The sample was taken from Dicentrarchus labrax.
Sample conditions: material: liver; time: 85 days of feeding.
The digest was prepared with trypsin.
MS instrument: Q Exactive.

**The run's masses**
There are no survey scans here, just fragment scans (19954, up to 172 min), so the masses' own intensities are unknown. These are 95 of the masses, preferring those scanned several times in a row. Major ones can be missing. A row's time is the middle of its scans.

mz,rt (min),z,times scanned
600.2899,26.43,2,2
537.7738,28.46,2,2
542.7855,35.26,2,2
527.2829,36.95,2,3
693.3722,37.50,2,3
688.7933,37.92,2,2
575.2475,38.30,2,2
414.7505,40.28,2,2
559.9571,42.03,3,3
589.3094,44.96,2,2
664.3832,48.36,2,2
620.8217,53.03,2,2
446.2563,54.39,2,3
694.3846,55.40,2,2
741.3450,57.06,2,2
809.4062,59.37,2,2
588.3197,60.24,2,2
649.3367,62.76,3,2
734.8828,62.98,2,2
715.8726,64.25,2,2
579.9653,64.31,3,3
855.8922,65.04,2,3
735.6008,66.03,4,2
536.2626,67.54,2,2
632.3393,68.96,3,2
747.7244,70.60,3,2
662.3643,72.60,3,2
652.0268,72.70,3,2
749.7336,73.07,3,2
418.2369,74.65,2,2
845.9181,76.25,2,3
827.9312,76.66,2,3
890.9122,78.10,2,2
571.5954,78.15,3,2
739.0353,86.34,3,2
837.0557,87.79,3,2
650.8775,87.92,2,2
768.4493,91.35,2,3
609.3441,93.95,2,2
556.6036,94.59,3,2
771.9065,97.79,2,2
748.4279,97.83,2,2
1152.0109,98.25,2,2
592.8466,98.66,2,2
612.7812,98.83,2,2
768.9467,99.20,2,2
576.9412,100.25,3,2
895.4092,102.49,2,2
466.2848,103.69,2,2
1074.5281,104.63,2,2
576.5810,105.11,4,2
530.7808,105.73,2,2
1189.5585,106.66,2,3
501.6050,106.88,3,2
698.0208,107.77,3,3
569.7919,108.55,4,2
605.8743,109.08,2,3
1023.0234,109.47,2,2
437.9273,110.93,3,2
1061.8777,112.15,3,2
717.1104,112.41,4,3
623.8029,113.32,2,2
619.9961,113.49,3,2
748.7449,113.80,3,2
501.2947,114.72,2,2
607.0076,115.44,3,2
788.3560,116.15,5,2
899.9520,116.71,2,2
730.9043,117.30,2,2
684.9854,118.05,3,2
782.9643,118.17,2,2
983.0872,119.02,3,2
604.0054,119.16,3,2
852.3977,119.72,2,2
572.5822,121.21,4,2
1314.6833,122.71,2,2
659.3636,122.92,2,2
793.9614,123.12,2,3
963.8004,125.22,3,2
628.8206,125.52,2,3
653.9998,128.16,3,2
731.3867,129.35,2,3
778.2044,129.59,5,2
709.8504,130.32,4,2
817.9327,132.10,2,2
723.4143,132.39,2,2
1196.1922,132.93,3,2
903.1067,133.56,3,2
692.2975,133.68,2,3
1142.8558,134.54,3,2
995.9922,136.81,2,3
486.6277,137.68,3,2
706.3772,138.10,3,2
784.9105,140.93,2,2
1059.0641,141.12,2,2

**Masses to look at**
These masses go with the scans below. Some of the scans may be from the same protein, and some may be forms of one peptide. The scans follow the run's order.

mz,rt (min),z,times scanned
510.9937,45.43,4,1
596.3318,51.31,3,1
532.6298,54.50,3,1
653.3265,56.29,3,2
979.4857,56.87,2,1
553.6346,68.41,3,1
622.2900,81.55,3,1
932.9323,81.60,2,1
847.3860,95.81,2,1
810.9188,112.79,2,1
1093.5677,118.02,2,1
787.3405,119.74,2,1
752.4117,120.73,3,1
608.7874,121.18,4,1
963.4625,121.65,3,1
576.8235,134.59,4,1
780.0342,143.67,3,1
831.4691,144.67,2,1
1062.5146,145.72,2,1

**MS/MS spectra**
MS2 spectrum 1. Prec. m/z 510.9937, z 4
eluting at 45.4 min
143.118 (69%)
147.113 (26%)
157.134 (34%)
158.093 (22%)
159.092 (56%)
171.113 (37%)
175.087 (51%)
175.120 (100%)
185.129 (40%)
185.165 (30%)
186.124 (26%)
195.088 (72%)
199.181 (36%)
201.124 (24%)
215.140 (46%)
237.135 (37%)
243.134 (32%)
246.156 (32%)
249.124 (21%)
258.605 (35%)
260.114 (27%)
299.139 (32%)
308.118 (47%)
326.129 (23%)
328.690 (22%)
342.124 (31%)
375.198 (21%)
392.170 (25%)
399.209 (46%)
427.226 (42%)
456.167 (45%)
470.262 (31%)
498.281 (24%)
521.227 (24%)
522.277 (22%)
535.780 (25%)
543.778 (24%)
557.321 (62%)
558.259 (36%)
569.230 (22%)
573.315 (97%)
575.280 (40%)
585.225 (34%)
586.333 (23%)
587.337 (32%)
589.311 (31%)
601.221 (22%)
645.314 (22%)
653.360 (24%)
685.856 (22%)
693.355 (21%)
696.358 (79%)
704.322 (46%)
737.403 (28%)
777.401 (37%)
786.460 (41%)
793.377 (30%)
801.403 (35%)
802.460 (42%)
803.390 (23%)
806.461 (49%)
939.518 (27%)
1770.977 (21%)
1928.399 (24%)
Top hit: no reliable match

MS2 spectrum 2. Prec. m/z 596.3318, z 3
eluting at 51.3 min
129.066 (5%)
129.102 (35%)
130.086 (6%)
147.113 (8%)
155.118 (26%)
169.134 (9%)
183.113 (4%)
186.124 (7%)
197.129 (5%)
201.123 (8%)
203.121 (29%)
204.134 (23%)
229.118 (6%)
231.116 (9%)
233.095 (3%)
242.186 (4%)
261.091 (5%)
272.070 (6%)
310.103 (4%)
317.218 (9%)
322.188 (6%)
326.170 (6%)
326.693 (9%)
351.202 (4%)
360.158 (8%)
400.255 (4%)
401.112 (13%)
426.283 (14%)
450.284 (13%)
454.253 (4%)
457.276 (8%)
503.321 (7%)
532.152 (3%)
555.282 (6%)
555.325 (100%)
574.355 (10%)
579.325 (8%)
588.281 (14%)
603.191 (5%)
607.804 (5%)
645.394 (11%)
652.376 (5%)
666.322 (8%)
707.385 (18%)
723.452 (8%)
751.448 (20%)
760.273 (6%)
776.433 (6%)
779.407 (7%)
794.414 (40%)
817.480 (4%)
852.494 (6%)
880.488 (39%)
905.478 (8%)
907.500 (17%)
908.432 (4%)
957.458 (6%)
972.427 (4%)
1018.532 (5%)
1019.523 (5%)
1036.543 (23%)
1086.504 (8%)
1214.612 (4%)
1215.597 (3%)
Top hit: RVVAEPVELSQEFRK
Confidence: confident
Peak annotations:
ion	m/z
y1-H2O+	129.10
y1-NH3+	130.09
y1+	147.11
internal-PV-CO	169.13
internal-LS-H2O	183.11
internal-PV	197.13
internal-LS	201.12
internal-VE	229.12
internal-EPV	326.17
b6++	326.69
b4+	426.28
y3+	450.28
y7++	454.25
b5+	555.33
y4+	579.33
b6+	652.38
y5+	707.39
a7+	723.45
b7+	751.45
y6+	794.41
a8+	852.49
b8+	880.49
y7+	907.50
y8-H2O+	1018.53
y8-NH3+	1019.52
y8+	1036.54

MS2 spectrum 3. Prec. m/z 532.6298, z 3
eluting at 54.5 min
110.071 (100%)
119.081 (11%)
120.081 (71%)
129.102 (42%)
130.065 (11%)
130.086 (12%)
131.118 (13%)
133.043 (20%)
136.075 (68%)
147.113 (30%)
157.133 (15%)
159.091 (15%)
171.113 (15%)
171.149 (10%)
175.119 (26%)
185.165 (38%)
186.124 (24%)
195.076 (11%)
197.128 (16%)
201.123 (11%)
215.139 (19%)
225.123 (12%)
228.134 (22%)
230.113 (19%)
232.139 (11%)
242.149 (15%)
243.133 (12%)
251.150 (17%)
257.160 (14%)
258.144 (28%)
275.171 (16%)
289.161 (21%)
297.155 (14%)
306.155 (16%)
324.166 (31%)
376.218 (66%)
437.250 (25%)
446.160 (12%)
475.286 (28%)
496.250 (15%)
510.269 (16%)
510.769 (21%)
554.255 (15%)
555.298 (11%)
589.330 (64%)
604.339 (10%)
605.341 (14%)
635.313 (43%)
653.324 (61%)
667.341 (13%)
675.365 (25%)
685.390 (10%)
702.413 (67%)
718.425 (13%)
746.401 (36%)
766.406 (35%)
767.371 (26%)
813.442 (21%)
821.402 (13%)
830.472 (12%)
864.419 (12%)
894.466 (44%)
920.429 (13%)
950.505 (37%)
Top hit: VSHLSELQLNVTQK
Confidence: confident
Peak annotations:
ion	m/z
imm H	110.07
y1-H2O+	129.10
y1-NH3+	130.09
y1+	147.11
internal-LS	201.12
internal-EL-CO	215.14
internal-EL-H2O	225.12
internal-LN	228.13
internal-TQ	230.11
internal-LQ	242.15
internal-EL	243.13
internal-HL	251.15
y2-H2O+	257.16
y2-NH3+	258.14
y2+	275.17
b3-H2O+	306.16
b3+	324.17
y3+	376.22
b4+	437.25
y4+	475.29
y5+	589.33
b6-H2O+	635.31
b6+	653.32
y6-NH3+	685.39
y6+	702.41
b7+	766.41
y7-NH3+	813.44
y7+	830.47
b8+	894.47

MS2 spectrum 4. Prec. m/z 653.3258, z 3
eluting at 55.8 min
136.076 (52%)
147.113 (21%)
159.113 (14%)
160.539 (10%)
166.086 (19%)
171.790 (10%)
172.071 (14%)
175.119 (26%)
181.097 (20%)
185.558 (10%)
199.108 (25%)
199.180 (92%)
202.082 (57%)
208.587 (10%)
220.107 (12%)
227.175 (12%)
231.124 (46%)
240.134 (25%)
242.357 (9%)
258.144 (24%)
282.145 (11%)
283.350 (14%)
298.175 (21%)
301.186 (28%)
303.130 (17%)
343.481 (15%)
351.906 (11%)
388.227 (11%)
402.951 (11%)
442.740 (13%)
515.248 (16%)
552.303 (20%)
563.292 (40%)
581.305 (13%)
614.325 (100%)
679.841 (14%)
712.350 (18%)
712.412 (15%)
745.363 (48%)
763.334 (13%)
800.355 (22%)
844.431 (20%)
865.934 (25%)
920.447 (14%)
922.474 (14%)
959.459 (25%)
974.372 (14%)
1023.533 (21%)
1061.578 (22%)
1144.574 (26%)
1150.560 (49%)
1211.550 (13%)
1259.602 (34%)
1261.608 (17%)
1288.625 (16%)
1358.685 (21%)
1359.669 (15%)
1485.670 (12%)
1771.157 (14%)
Top hit: SNTPTVVDGKDVMPEVNR
Confidence: confident
Peak annotations:
ion	m/z
y1+	175.12
b2+	202.08
internal-PTV	298.18
b3+	303.13
y3+	388.23
y5+	614.33
y12++	679.84
b14-H2O++	712.35
y6+	745.36
y7+	844.43
y8+	959.46
y10+	1144.57
y11+	1259.60
y12+	1358.69

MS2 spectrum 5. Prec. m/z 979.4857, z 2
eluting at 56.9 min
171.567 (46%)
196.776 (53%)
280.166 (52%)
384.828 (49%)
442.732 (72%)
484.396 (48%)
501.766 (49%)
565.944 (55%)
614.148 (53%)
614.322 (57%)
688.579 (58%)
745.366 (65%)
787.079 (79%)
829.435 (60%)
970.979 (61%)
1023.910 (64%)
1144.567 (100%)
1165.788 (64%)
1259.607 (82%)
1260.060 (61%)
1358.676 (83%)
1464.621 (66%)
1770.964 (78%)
Same neutral mass as scan 4, at another charge. Shared peaks include scan 4's y5+, y6+, y10+, y11+ and y12+.
Top hit: SNTPTVVDGKDVMPEVNR
Confidence: probable
Peak annotations:
ion	m/z
y5+	614.32
y6+	745.37
precursor-NH3++	970.98
y10+	1144.57
y11+	1259.61
y12+	1358.68

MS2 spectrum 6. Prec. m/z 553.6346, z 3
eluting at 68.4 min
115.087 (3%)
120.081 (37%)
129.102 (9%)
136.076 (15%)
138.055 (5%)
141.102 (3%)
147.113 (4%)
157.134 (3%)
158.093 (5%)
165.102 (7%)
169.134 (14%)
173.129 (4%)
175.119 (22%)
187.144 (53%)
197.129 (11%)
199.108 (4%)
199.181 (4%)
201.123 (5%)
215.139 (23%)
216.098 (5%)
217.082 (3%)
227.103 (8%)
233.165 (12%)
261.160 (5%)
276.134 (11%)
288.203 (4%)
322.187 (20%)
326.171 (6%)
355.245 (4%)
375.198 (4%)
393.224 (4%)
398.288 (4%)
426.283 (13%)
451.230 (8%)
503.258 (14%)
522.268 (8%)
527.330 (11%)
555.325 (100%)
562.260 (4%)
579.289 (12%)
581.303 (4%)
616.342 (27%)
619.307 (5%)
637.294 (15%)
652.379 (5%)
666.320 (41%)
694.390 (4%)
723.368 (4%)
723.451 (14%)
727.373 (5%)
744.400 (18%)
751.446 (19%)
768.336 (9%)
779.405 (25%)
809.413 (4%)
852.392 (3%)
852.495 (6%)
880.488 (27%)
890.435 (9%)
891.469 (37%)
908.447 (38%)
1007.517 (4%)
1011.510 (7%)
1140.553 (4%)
Compared with scan 2, the neutral mass is about 128.09 Da lighter. The peaks in common include that scan's b4+, b5+, b6+, b7+ and b8+. Moved by the same mass: scan 2's y3+ to 322.19 (y2+ here), y4+ to 451.23 (y3+ here), y5+ to 579.29 (y4+ here), y6+ to 666.32 (y5+ here), y7+ to 779.41 (y6+ here).
Top hit: RVVAEPVELSQEFR
Confidence: confident
Peak annotations:
ion	m/z
b2-NH3++	120.08
y1-NH3+	158.09
internal-PV-CO	169.13
internal-LS-CO	173.13
y1+	175.12
internal-PV	197.13
internal-EP-CO	199.11
internal-LS	201.12
internal-SQ	216.10
internal-EP	227.10
y2+	322.19
internal-EPV	326.17
b3+	355.25
a4+	398.29
b4+	426.28
y3+	451.23
a5+	527.33
b5+	555.33
y4-NH3+	562.26
y4+	579.29
b6+	652.38
y5+	666.32
a7+	723.45
b7+	751.45
y6+	779.41
a8+	852.50
b8+	880.49
y7-H2O+	890.44
y7+	908.45
y8+	1007.52

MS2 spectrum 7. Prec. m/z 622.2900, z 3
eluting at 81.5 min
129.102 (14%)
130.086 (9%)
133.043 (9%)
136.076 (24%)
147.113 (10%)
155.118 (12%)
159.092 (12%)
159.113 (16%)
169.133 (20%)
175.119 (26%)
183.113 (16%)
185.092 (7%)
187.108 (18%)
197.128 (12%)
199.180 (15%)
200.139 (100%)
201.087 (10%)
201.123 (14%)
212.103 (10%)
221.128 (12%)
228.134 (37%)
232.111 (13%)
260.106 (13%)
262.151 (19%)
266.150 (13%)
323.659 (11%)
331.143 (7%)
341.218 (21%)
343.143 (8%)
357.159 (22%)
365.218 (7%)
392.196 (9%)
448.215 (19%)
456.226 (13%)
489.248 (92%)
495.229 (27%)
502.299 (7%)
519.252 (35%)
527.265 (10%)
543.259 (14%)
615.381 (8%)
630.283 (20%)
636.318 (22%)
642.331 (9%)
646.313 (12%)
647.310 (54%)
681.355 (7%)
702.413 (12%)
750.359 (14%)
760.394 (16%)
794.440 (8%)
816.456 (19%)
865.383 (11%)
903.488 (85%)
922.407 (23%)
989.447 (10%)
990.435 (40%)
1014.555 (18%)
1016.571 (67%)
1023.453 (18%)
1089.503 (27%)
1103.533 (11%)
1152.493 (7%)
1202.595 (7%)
Top hit: VSPVC[Carbamidomethyl]VAETGDNFPGGMK
Confidence: confident
Peak annotations:
ion	m/z
y1-H2O+	129.10
y1-NH3+	130.09
imm C(cam)	133.04
y1+	147.11
a2+	159.11
b2+	187.11
internal-PGG	212.10
b3-H2O+	266.15
internal-C[Carbamidomethyl]VA	331.14
internal-PGGM	343.14
internal-PVC[Carbamidomethyl]	357.16
b4-H2O+	365.22
y4+	392.20
internal-PVC[Carbamidomethyl]V	456.23
y5+	489.25
internal-PVC[Carbamidomethyl]VA	527.27
b5+	543.26
y6+	636.32
b6+	642.33
y7+	750.36
y8+	865.38
y9+	922.41
y10+	1023.45
y11+	1152.49
Apparently also in the isolation window: NLLSNSLVVER (2+), giving y1+ 175.12, b2+ 228.13, b3+ 341.22, y4+ 502.30, y5+ 615.38, y6+ 702.41, y7+ 816.46, y8+ 903.49, y9+ 1016.57

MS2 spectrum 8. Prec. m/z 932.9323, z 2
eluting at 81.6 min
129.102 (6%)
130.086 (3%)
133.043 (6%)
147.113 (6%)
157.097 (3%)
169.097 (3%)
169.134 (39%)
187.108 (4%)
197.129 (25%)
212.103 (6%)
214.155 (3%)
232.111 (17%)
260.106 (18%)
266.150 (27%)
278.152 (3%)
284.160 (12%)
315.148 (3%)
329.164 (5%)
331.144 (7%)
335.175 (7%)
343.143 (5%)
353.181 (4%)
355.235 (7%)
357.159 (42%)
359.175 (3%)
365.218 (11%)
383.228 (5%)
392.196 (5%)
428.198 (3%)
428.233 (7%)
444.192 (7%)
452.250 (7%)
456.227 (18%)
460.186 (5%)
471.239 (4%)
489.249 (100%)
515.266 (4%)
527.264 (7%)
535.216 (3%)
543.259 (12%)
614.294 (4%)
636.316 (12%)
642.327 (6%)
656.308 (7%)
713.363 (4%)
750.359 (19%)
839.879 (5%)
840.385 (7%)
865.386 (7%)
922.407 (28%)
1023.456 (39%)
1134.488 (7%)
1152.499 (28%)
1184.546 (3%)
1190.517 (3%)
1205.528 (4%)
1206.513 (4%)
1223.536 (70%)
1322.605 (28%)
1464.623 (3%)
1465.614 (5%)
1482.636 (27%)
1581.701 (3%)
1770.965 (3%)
The same neutral mass as scan 7, at another charge and at about the same time. Shared peaks include scan 7's y4+, y5+, y6+, y7+, y8+, y9+, y10+ and y11+.
Top hit: VSPVC[Carbamidomethyl]VAETGDNFPGGMK
Confidence: confident
Peak annotations:
ion	m/z
y1-H2O+	129.10
y1-NH3+	130.09
imm C(cam)	133.04
y1+	147.11
b2-H2O+	169.10
internal-PV-CO	169.13
b2+	187.11
internal-PV	197.13
internal-PGG	212.10
internal-VC[Carbamidomethyl]-CO	232.11
internal-VC[Carbamidomethyl]	260.11
b3-H2O+	266.15
y2+	278.15
b3+	284.16
internal-C[Carbamidomethyl]VA	331.14
y3+	335.18
internal-PGGM	343.14
a4+	355.24
internal-PVC[Carbamidomethyl]	357.16
internal-VC[Carbamidomethyl]V	359.18
b4-H2O+	365.22
b4+	383.23
y4+	392.20
internal-SPVC[Carbamidomethyl]	444.19
internal-PVC[Carbamidomethyl]V	456.23
internal-C[Carbamidomethyl]VAE	460.19
y5+	489.25
a5+	515.27
internal-PVC[Carbamidomethyl]VA	527.26
b5+	543.26
y6+	636.32
b6+	642.33
internal-PVC[Carbamidomethyl]VAE	656.31
b7+	713.36
y7+	750.36
y16++	839.88
y16++ isotope	840.39
y8+	865.39
y9+	922.41
y10+	1023.46
y11-H2O+	1134.49
y11+	1152.50
y12-H2O+	1205.53
y12-NH3+	1206.51
y12+	1223.54
y13+	1322.61
y14-H2O+	1464.62
y14-NH3+	1465.61
y14+	1482.64
y15+	1581.70

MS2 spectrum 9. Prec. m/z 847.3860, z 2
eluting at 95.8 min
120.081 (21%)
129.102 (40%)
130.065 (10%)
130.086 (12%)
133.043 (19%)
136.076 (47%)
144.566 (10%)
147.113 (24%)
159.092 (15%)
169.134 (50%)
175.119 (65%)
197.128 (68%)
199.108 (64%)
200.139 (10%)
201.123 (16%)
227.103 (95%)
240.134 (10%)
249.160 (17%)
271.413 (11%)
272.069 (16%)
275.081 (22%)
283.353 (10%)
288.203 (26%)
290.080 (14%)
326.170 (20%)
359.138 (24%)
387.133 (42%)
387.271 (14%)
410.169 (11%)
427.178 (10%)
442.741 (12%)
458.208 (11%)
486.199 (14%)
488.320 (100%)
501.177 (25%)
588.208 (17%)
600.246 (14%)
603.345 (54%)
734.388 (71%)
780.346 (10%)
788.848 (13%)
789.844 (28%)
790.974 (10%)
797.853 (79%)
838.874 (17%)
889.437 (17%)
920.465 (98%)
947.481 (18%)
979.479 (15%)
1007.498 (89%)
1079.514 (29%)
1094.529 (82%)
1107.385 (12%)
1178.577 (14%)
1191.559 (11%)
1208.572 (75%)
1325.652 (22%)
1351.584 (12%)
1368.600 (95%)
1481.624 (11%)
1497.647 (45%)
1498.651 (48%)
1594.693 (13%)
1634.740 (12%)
Top hit: VPEC[Carbamidomethyl]NSSWMDTVIR
Confidence: confident
Peak annotations:
ion	m/z
imm C(cam)	133.04
imm W	159.09
a2+	169.13
y1+	175.12
b2+	197.13
internal-PE-CO	199.11
internal-TV	201.12
internal-PE	227.10
internal-EC[Carbamidomethyl]-H2O	272.07
internal-C[Carbamidomethyl]N	275.08
y2+	288.20
internal-EC[Carbamidomethyl]	290.08
b3+	326.17
internal-PEC[Carbamidomethyl]	387.13
y3+	387.27
a4+	458.21
b4+	486.20
y4+	488.32
internal-PEC[Carbamidomethyl]N	501.18
internal-PEC[Carbamidomethyl]NS	588.21
b5+	600.25
y5+	603.35
y6+	734.39
y13-H2O++	788.85
y13++	797.85
precursor-NH3++	838.87
y7+	920.47
y8+	1007.50
y9+	1094.53
y10+	1208.57
y11-NH3+	1351.58
y11+	1368.60
y12+	1497.65
y12+ isotope	1498.65
y13+	1594.69

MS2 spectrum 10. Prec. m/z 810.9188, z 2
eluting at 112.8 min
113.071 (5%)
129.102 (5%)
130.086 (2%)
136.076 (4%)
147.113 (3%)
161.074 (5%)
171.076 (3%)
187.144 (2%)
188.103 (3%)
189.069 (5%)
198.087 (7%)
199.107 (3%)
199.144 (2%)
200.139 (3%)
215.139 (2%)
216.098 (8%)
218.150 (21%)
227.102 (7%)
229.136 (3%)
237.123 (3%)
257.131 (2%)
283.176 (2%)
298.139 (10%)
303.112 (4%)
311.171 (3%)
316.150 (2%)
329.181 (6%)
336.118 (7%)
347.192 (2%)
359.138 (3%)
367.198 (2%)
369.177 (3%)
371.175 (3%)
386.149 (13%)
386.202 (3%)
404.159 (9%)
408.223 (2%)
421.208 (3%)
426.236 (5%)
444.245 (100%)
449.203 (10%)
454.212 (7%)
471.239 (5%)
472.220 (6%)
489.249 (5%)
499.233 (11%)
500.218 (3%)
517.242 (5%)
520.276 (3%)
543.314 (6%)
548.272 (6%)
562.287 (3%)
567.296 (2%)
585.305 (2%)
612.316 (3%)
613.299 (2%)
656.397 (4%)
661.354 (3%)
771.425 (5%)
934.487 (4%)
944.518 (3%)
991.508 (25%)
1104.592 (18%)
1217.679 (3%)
Top hit: GMNTLIGYDLVPEAK
Confidence: confident
Peak annotations:
ion	m/z
y1-H2O+	129.10
y1-NH3+	130.09
imm Y	136.08
y1+	147.11
a2+	161.07
internal-TL-CO	187.14
internal-NT-CO	188.10
b2+	189.07
internal-NT-H2O	198.09
internal-PE-CO	199.11
y2-H2O+	200.14
internal-TL	215.14
internal-NT	216.10
y2+	218.15
internal-PE	227.10
internal-PEA	298.14
b3+	303.11
y3-H2O+	329.18
internal-GYD	336.12
y3+	347.19
b4-H2O+	386.15
b4+	404.16
y4-H2O+	426.24
y4+	444.25
internal-IGYD	449.20
a5+	489.25
b5-H2O+	499.23
b5-NH3+	500.22
b5+	517.24
y5+	543.31
b6-H2O+	612.32
b6-NH3+	613.30
y6+	656.40
y7+	771.43
y8+	934.49
y9+	991.51
y10+	1104.59
y11+	1217.68

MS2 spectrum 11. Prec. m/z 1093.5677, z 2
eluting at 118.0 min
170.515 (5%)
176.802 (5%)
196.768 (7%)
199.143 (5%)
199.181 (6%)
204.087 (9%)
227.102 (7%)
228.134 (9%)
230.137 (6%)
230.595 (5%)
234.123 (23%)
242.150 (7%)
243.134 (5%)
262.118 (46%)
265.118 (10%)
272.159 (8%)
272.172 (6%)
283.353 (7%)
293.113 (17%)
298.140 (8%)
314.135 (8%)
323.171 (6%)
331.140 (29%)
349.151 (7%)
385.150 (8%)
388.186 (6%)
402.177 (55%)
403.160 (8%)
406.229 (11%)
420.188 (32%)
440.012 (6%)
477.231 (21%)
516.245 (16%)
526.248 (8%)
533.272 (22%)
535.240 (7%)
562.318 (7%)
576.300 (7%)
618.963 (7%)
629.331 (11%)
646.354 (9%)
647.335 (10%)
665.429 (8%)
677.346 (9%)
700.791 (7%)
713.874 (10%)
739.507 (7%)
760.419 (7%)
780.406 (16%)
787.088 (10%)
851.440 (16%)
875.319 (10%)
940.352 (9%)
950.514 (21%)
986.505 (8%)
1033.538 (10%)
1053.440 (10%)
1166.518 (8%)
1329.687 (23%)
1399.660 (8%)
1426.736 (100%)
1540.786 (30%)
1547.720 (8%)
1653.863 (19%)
Top hit: NFSAIINPPQAC[Carbamidomethyl]ILAVGGSEK
Confidence: confident
Peak annotations:
ion	m/z
internal-IN	228.13
a2+	234.12
b2+	262.12
internal-SAI	272.16
internal-PPQ	323.17
b3-H2O+	331.14
b3+	349.15
b4-H2O+	402.18
b4-NH3+	403.16
b4+	420.19
y5+	477.23
b5-NH3+	516.25
b5+	533.27
y6+	576.30
b6-NH3+	629.33
b6+	646.35
y7+	647.34
y14++	713.87
y8+	760.42
y10+	1033.54
y13+	1329.69
y15+	1540.79
y16+	1653.86

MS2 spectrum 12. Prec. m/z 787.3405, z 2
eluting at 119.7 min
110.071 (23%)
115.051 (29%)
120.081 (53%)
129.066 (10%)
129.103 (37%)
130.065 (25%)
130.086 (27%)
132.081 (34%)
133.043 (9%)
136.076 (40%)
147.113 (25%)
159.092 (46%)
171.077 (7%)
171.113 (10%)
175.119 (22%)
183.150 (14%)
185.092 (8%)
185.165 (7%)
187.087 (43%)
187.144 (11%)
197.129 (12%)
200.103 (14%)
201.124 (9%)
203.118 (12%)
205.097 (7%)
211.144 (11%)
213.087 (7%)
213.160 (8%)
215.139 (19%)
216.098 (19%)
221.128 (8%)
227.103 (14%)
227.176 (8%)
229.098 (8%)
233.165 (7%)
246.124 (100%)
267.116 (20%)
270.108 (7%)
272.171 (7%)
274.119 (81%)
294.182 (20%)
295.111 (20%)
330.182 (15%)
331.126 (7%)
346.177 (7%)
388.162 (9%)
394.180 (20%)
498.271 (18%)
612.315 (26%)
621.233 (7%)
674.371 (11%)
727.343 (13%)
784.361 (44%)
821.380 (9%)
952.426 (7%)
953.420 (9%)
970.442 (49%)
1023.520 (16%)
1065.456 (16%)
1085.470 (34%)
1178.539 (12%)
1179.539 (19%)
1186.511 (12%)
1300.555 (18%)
Top hit: SWNTDWGDNGFFK
Confidence: confident
Peak annotations:
ion	m/z
imm F	120.08
y1-H2O+	129.10
y1-NH3+	130.09
y1+	147.11
imm W	159.09
internal-GF	205.10
internal-NT	216.10
a2+	246.12
b2+	274.12
y2+	294.18
internal-NTD	331.13
b3+	388.16
y4+	498.27
y5+	612.32
y6+	727.34
y7+	784.36
y8-H2O+	952.43
y8-NH3+	953.42
y8+	970.44
y9+	1085.47
y10+	1186.51
y11+	1300.56

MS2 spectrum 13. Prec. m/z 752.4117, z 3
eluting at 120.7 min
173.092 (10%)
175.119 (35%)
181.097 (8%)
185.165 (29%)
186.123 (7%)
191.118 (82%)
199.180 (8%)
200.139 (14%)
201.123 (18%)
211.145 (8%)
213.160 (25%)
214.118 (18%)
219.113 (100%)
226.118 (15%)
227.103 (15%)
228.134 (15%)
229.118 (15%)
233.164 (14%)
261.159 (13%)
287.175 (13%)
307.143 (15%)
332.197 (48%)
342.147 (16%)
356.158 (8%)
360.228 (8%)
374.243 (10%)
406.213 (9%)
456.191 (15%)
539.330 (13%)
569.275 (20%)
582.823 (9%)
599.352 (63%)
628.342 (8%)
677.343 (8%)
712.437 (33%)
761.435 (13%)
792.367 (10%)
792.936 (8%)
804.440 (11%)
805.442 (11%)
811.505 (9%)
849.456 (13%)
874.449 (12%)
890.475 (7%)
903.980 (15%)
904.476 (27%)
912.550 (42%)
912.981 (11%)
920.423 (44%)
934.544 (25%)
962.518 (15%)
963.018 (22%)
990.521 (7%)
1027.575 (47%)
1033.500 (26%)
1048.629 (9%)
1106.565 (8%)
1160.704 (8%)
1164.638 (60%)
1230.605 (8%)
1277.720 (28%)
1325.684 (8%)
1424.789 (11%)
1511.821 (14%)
Top hit: AFIVQNASFLHDTVLPVVER
Confidence: confident
Peak annotations:
ion	m/z
y1+	175.12
internal-IV-CO	185.17
a2+	191.12
internal-VQ-CO	200.14
internal-TV	201.12
internal-LP	211.15
internal-IV	213.16
b2+	219.11
internal-VQ	228.13
internal-VE	229.12
internal-FI-CO	233.16
internal-FI	261.16
b3+	332.20
internal-FIV	360.23
y10++	582.82
y5+	599.35
y6+	712.44
y7+	811.51
y16-H2O++	903.98
y16-NH3++	904.48
y8+	912.55
y16++	912.98
y17++	962.52
y17++ isotope	963.02
y9+	1027.58
y10+	1164.64
y11+	1277.72
y12+	1424.79
y13+	1511.82

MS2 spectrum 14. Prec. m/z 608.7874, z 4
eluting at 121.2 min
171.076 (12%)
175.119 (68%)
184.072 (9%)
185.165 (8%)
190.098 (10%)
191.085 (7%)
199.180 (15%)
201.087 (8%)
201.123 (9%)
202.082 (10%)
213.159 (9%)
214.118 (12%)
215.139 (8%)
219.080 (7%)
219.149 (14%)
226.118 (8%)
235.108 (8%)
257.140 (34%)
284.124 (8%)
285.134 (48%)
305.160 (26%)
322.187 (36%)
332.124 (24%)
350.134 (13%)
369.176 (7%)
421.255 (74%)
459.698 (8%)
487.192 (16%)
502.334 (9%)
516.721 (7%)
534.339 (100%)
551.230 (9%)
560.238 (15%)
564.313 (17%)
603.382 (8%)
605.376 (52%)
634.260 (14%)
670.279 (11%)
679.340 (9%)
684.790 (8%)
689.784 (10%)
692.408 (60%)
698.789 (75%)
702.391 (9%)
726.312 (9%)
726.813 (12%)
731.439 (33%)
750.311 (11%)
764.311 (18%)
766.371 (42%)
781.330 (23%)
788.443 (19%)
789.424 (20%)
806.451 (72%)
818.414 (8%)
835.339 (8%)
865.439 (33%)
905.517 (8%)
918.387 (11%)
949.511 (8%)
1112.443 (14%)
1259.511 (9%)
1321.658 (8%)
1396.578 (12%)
Top hit: HFSDFFHNSYGGMVNSALVFR
Confidence: confident
Peak annotations:
ion	m/z
y1+	175.12
internal-NS-H2O	184.07
internal-LV-CO	185.17
internal-NS	202.08
internal-LV	213.16
internal-VN	214.12
internal-FS	235.11
a2+	257.14
b2+	285.13
y2-NH3+	305.16
y2+	322.19
internal-FSD-H2O	332.12
internal-FSD	350.13
y3+	421.26
b7++	459.70
b4+	487.19
b8++	516.72
y4+	534.34
b9-H2O++	551.23
b9++	560.24
y5+	605.38
b5+	634.26
b11++	670.28
b12-H2O++	689.78
y6+	692.41
b12++	698.79
b13++	764.31
b6+	781.33
y7-H2O+	788.44
y7-NH3+	789.42
y7+	806.45
y8+	905.52
b7+	918.39
b12+	1396.58

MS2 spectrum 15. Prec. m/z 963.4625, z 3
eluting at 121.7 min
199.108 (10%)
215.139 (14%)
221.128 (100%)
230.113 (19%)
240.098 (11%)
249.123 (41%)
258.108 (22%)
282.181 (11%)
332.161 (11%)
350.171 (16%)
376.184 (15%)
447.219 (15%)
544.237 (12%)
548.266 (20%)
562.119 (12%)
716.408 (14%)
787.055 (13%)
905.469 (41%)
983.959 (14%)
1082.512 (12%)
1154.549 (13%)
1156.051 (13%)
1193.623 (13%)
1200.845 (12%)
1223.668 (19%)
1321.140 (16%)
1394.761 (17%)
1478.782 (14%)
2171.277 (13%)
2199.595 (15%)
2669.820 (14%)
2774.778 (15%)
Top hit: TFTTQETITNAESARDWFLQTANDK
Confidence: probable
Peak annotations:
ion	m/z
internal-TI	215.14
a2+	221.13
internal-TQ	230.11
internal-QE-H2O	240.10
b2+	249.12
internal-QE	258.11
b3-H2O+	332.16
b3+	350.17
y3+	376.18
y4+	447.22
y5+	548.27
y17++	983.96
y19-NH3++	1082.51

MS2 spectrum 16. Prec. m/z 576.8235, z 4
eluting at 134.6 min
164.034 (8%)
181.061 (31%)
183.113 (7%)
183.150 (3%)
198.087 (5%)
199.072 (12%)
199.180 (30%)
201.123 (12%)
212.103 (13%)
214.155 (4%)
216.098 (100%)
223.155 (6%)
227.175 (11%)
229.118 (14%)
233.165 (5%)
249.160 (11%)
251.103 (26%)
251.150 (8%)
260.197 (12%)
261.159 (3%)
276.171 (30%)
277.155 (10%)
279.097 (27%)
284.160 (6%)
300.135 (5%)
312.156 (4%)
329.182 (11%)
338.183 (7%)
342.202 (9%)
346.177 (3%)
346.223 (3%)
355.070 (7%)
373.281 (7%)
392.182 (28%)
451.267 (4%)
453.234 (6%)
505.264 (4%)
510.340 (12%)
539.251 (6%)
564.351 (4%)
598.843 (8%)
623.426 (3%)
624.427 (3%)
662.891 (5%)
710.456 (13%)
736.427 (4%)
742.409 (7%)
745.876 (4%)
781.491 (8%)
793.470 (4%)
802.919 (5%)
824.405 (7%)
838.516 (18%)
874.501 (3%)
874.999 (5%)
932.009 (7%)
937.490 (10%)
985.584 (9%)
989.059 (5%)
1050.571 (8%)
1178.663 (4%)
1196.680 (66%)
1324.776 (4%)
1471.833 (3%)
Top hit: SQILDYLFKPNFGASLHILK
Confidence: confident
Peak annotations:
ion	m/z
internal-SL-H2O	183.11
b2-H2O+	198.09
b2-NH3+	199.07
internal-IL-CO	199.18
internal-SL	201.12
internal-PN	212.10
b2+	216.10
internal-LH-CO	223.16
internal-IL	227.18
internal-LD	229.12
internal-LF-CO	233.17
internal-YL-CO	249.16
internal-DY-CO	251.10
internal-LH	251.15
y2+	260.20
internal-LF	261.16
internal-FK	276.17
internal-YL	277.16
internal-DY	279.10
b3-NH3+	312.16
b3+	329.18
internal-SLH	338.18
internal-ILD	342.20
y3+	373.28
internal-LDY	392.18
internal-SLHI	451.27
internal-ILDY	505.26
y4+	510.34
internal-DYLF	539.25
y11++	598.84
y5+	623.43
y12++	662.89
y6+	710.46
y13++	736.43
y7+	781.49
y8+	838.52
y15++	874.50
y15++ isotope	875.00
y16++	932.01
y9+	985.58
y11-H2O+	1178.66
y11+	1196.68
y12+	1324.78
y13+	1471.83

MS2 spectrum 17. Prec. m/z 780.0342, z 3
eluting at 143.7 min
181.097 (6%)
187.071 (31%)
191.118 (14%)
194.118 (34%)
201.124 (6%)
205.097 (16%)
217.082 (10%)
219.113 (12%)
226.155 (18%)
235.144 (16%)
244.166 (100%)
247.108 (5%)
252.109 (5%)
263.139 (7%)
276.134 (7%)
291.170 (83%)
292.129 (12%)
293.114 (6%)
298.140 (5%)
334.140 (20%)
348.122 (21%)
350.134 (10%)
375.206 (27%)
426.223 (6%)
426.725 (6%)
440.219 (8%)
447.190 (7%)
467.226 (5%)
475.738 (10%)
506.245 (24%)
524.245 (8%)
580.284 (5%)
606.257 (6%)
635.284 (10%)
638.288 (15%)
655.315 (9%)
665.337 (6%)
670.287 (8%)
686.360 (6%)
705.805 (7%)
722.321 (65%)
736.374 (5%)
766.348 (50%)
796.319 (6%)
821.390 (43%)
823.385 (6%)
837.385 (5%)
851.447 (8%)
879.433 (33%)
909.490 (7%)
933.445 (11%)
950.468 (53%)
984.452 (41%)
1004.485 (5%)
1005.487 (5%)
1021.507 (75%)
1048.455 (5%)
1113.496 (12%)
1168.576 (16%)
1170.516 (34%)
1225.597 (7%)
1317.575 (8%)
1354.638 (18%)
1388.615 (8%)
Top hit: DAVTHNQLAAFGEYVSEMMPK
Confidence: confident
Peak annotations:
ion	m/z
b2+	187.07
internal-AF-CO	191.12
internal-VT	201.12
internal-FG	205.10
internal-SE	217.08
internal-AF	219.11
y2-H2O+	226.16
internal-YV-CO	235.14
y2+	244.17
internal-HN	252.11
internal-YV	263.14
internal-AFG	276.13
internal-EY	293.11
internal-FGE	334.14
internal-SEM	348.12
internal-GEY	350.13
y3+	375.21
b8++	440.22
internal-VSEM	447.19
b9-NH3++	467.23
b9++	475.74
y4+	506.25
b5+	524.25
y5+	635.28
b6+	638.29
y6+	722.32
b7+	766.35
y7+	821.39
b8+	879.43
b9-NH3+	933.45
b9+	950.47
y8+	984.45
b10-NH3+	1004.49
b10-NH3+ isotope	1005.49
b10+	1021.51
y9+	1113.50
b11+	1168.58
y10+	1170.52
b12+	1225.60
y11+	1317.58
b13+	1354.64
y12+	1388.62

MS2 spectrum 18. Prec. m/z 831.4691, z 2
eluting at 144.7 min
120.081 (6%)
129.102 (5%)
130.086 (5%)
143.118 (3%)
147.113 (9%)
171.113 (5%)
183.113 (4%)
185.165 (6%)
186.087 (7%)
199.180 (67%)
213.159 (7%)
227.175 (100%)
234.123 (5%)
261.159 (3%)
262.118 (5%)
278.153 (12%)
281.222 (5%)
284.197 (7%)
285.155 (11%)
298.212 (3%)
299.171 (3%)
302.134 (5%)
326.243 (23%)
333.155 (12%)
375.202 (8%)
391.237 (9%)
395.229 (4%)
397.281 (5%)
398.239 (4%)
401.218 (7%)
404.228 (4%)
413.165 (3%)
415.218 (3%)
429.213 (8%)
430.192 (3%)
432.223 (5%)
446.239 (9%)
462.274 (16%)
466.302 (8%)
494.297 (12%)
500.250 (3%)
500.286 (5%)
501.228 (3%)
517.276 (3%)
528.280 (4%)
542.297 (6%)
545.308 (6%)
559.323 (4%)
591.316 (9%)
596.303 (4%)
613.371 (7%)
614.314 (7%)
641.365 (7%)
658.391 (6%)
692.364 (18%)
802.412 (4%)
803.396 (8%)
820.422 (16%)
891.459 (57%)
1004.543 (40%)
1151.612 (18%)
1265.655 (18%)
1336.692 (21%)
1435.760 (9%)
Top hit: ILVANFLAQTEALMK
Confidence: confident
Peak annotations:
ion	m/z
imm F	120.08
y1-H2O+	129.10
y1-NH3+	130.09
internal-VA-CO	143.12
y1+	147.11
internal-VA	171.11
internal-LV-CO	185.17
internal-AN	186.09
a2+	199.18
internal-LV	213.16
b2+	227.18
internal-NF-CO	234.12
internal-FL	261.16
internal-NF	262.12
y2+	278.15
internal-LVA	284.20
internal-VAN	285.16
internal-TEA	302.13
b3+	326.24
internal-ANF	333.16
internal-NFL	375.20
y3+	391.24
b4+	397.28
internal-LVAN	398.24
internal-TEAL	415.22
internal-AQTE	430.19
internal-VANF	432.22
internal-ANFL	446.24
y4+	462.27
b5-NH3+	494.30
y5+	591.32
b6-NH3+	641.37
b6+	658.39
y6+	692.36
y7-H2O+	802.41
y7-NH3+	803.40
y7+	820.42
y8+	891.46
y9+	1004.54
y10+	1151.61
y11+	1265.66
y12+	1336.69
y13+	1435.76

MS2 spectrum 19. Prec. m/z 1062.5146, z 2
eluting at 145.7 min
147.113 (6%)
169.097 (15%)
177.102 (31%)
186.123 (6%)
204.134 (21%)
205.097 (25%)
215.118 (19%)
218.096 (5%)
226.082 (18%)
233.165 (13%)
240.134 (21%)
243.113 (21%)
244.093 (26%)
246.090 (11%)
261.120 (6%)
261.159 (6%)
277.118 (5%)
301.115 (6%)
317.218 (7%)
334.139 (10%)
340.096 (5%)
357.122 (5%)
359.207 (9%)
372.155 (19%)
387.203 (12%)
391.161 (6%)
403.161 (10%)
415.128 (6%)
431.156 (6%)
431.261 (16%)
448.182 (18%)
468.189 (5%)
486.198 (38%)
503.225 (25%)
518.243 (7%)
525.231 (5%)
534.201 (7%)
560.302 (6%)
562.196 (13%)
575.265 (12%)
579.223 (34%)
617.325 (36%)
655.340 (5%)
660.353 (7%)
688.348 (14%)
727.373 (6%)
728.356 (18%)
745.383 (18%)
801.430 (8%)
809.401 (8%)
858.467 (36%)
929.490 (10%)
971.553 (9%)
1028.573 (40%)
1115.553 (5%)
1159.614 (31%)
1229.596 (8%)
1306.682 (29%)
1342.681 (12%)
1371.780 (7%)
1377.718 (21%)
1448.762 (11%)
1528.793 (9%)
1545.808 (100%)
Top hit: GFENMPAAFMGILQGENIGK
Confidence: confident
Peak annotations:
ion	m/z
y1+	147.11
internal-PA	169.10
a2+	177.10
y2-H2O+	186.12
y2+	204.13
b2+	205.10
internal-NM-CO	218.10
internal-EN-H2O	226.08
internal-PAA	240.13
internal-EN	244.09
internal-NM	246.09
internal-FE	277.12
internal-GEN	301.12
y3+	317.22
b3+	334.14
internal-PAAF	387.20
internal-FEN	391.16
b4-NH3+	431.16
y4+	431.26
b4+	448.18
internal-PAAFM	518.24
y5+	560.30
b5-NH3+	562.20
internal-PAAFMG	575.27
b5+	579.22
y6+	617.33
y7-H2O+	727.37
y7-NH3+	728.36
y7+	745.38
y8+	858.47
y9+	971.55
y10+	1028.57
y11+	1159.61
y12+	1306.68
y13+	1377.72
y14+	1448.76
y15-NH3+	1528.79
y15+	1545.81

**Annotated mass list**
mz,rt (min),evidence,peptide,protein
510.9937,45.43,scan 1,unassigned,-
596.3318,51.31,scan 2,RVVAEPVELSQEFRK,"NADH dehydrogenase [ubiquinone] iron-sulfur protein 3, mitochondrial (A0A8P4GGV7)"
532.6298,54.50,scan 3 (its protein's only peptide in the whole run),VSHLSELQLNVTQK,aifm2 (rests on one peptide)
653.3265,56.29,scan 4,SNTPTVVDGKDVMPEVNR,gpia
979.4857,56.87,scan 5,SNTPTVVDGKDVMPEVNR,gpia
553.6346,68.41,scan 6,RVVAEPVELSQEFR,"NADH dehydrogenase [ubiquinone] iron-sulfur protein 3, mitochondrial (A0A8P4GGV7)"
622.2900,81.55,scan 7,VSPVC[Carbamidomethyl]VAETGDNFPGGMK,chymotrypsin (A0A8C4GRJ5)
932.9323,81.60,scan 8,VSPVC[Carbamidomethyl]VAETGDNFPGGMK,chymotrypsin (A0A8C4GRJ5)
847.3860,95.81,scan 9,VPEC[Carbamidomethyl]NSSWMDTVIR,dlat
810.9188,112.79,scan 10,GMNTLIGYDLVPEAK,"Cytochrome c oxidase subunit 5A, mitochondrial (A0A8C4NX19)"
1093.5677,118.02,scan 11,NFSAIINPPQAC[Carbamidomethyl]ILAVGGSEK,dlat
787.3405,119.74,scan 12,SWNTDWGDNGFFK,ctsba
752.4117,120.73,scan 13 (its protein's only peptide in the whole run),AFIVQNASFLHDTVLPVVER,exoc8 (rests on one peptide)
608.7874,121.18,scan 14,HFSDFFHNSYGGMVNSALVFR,aoc2
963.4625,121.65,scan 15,TFTTQETITNAESARDWFLQTANDK,gpia
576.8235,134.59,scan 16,SQILDYLFKPNFGASLHILK,galcb
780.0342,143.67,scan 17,DAVTHNQLAAFGEYVSEMMPK,"NADH dehydrogenase [ubiquinone] iron-sulfur protein 3, mitochondrial (A0A8P4GGV7)"
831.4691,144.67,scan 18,ILVANFLAQTEALMK,gpia
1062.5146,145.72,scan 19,GFENMPAAFMGILQGENIGK,Prostaglandin reductase 1 (A0A8C4EBN5)

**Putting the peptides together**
- Scans 2, 6 and 17: 3 peptides of NADH dehydrogenase [ubiquinone] iron-sulfur protein 3, mitochondrial (A0A8P4GGV7). These scans cover residues 46-66 and 213-227 of its 286 residues.
- Scans 4, 5, 15 and 18: 3 peptides of Glucose-6-phosphate isomerase (gpia, A0A8C4GXS2). These scans cover residues 106-123, 211-235 and 423-437 of its 553 residues.
- Scans 9 and 11: 2 peptides of Acetyltransferase component of pyruvate dehydrogenase complex (dlat, A0A8P4KE63). These scans cover residues 484-497 and 568-588 of its 640 residues.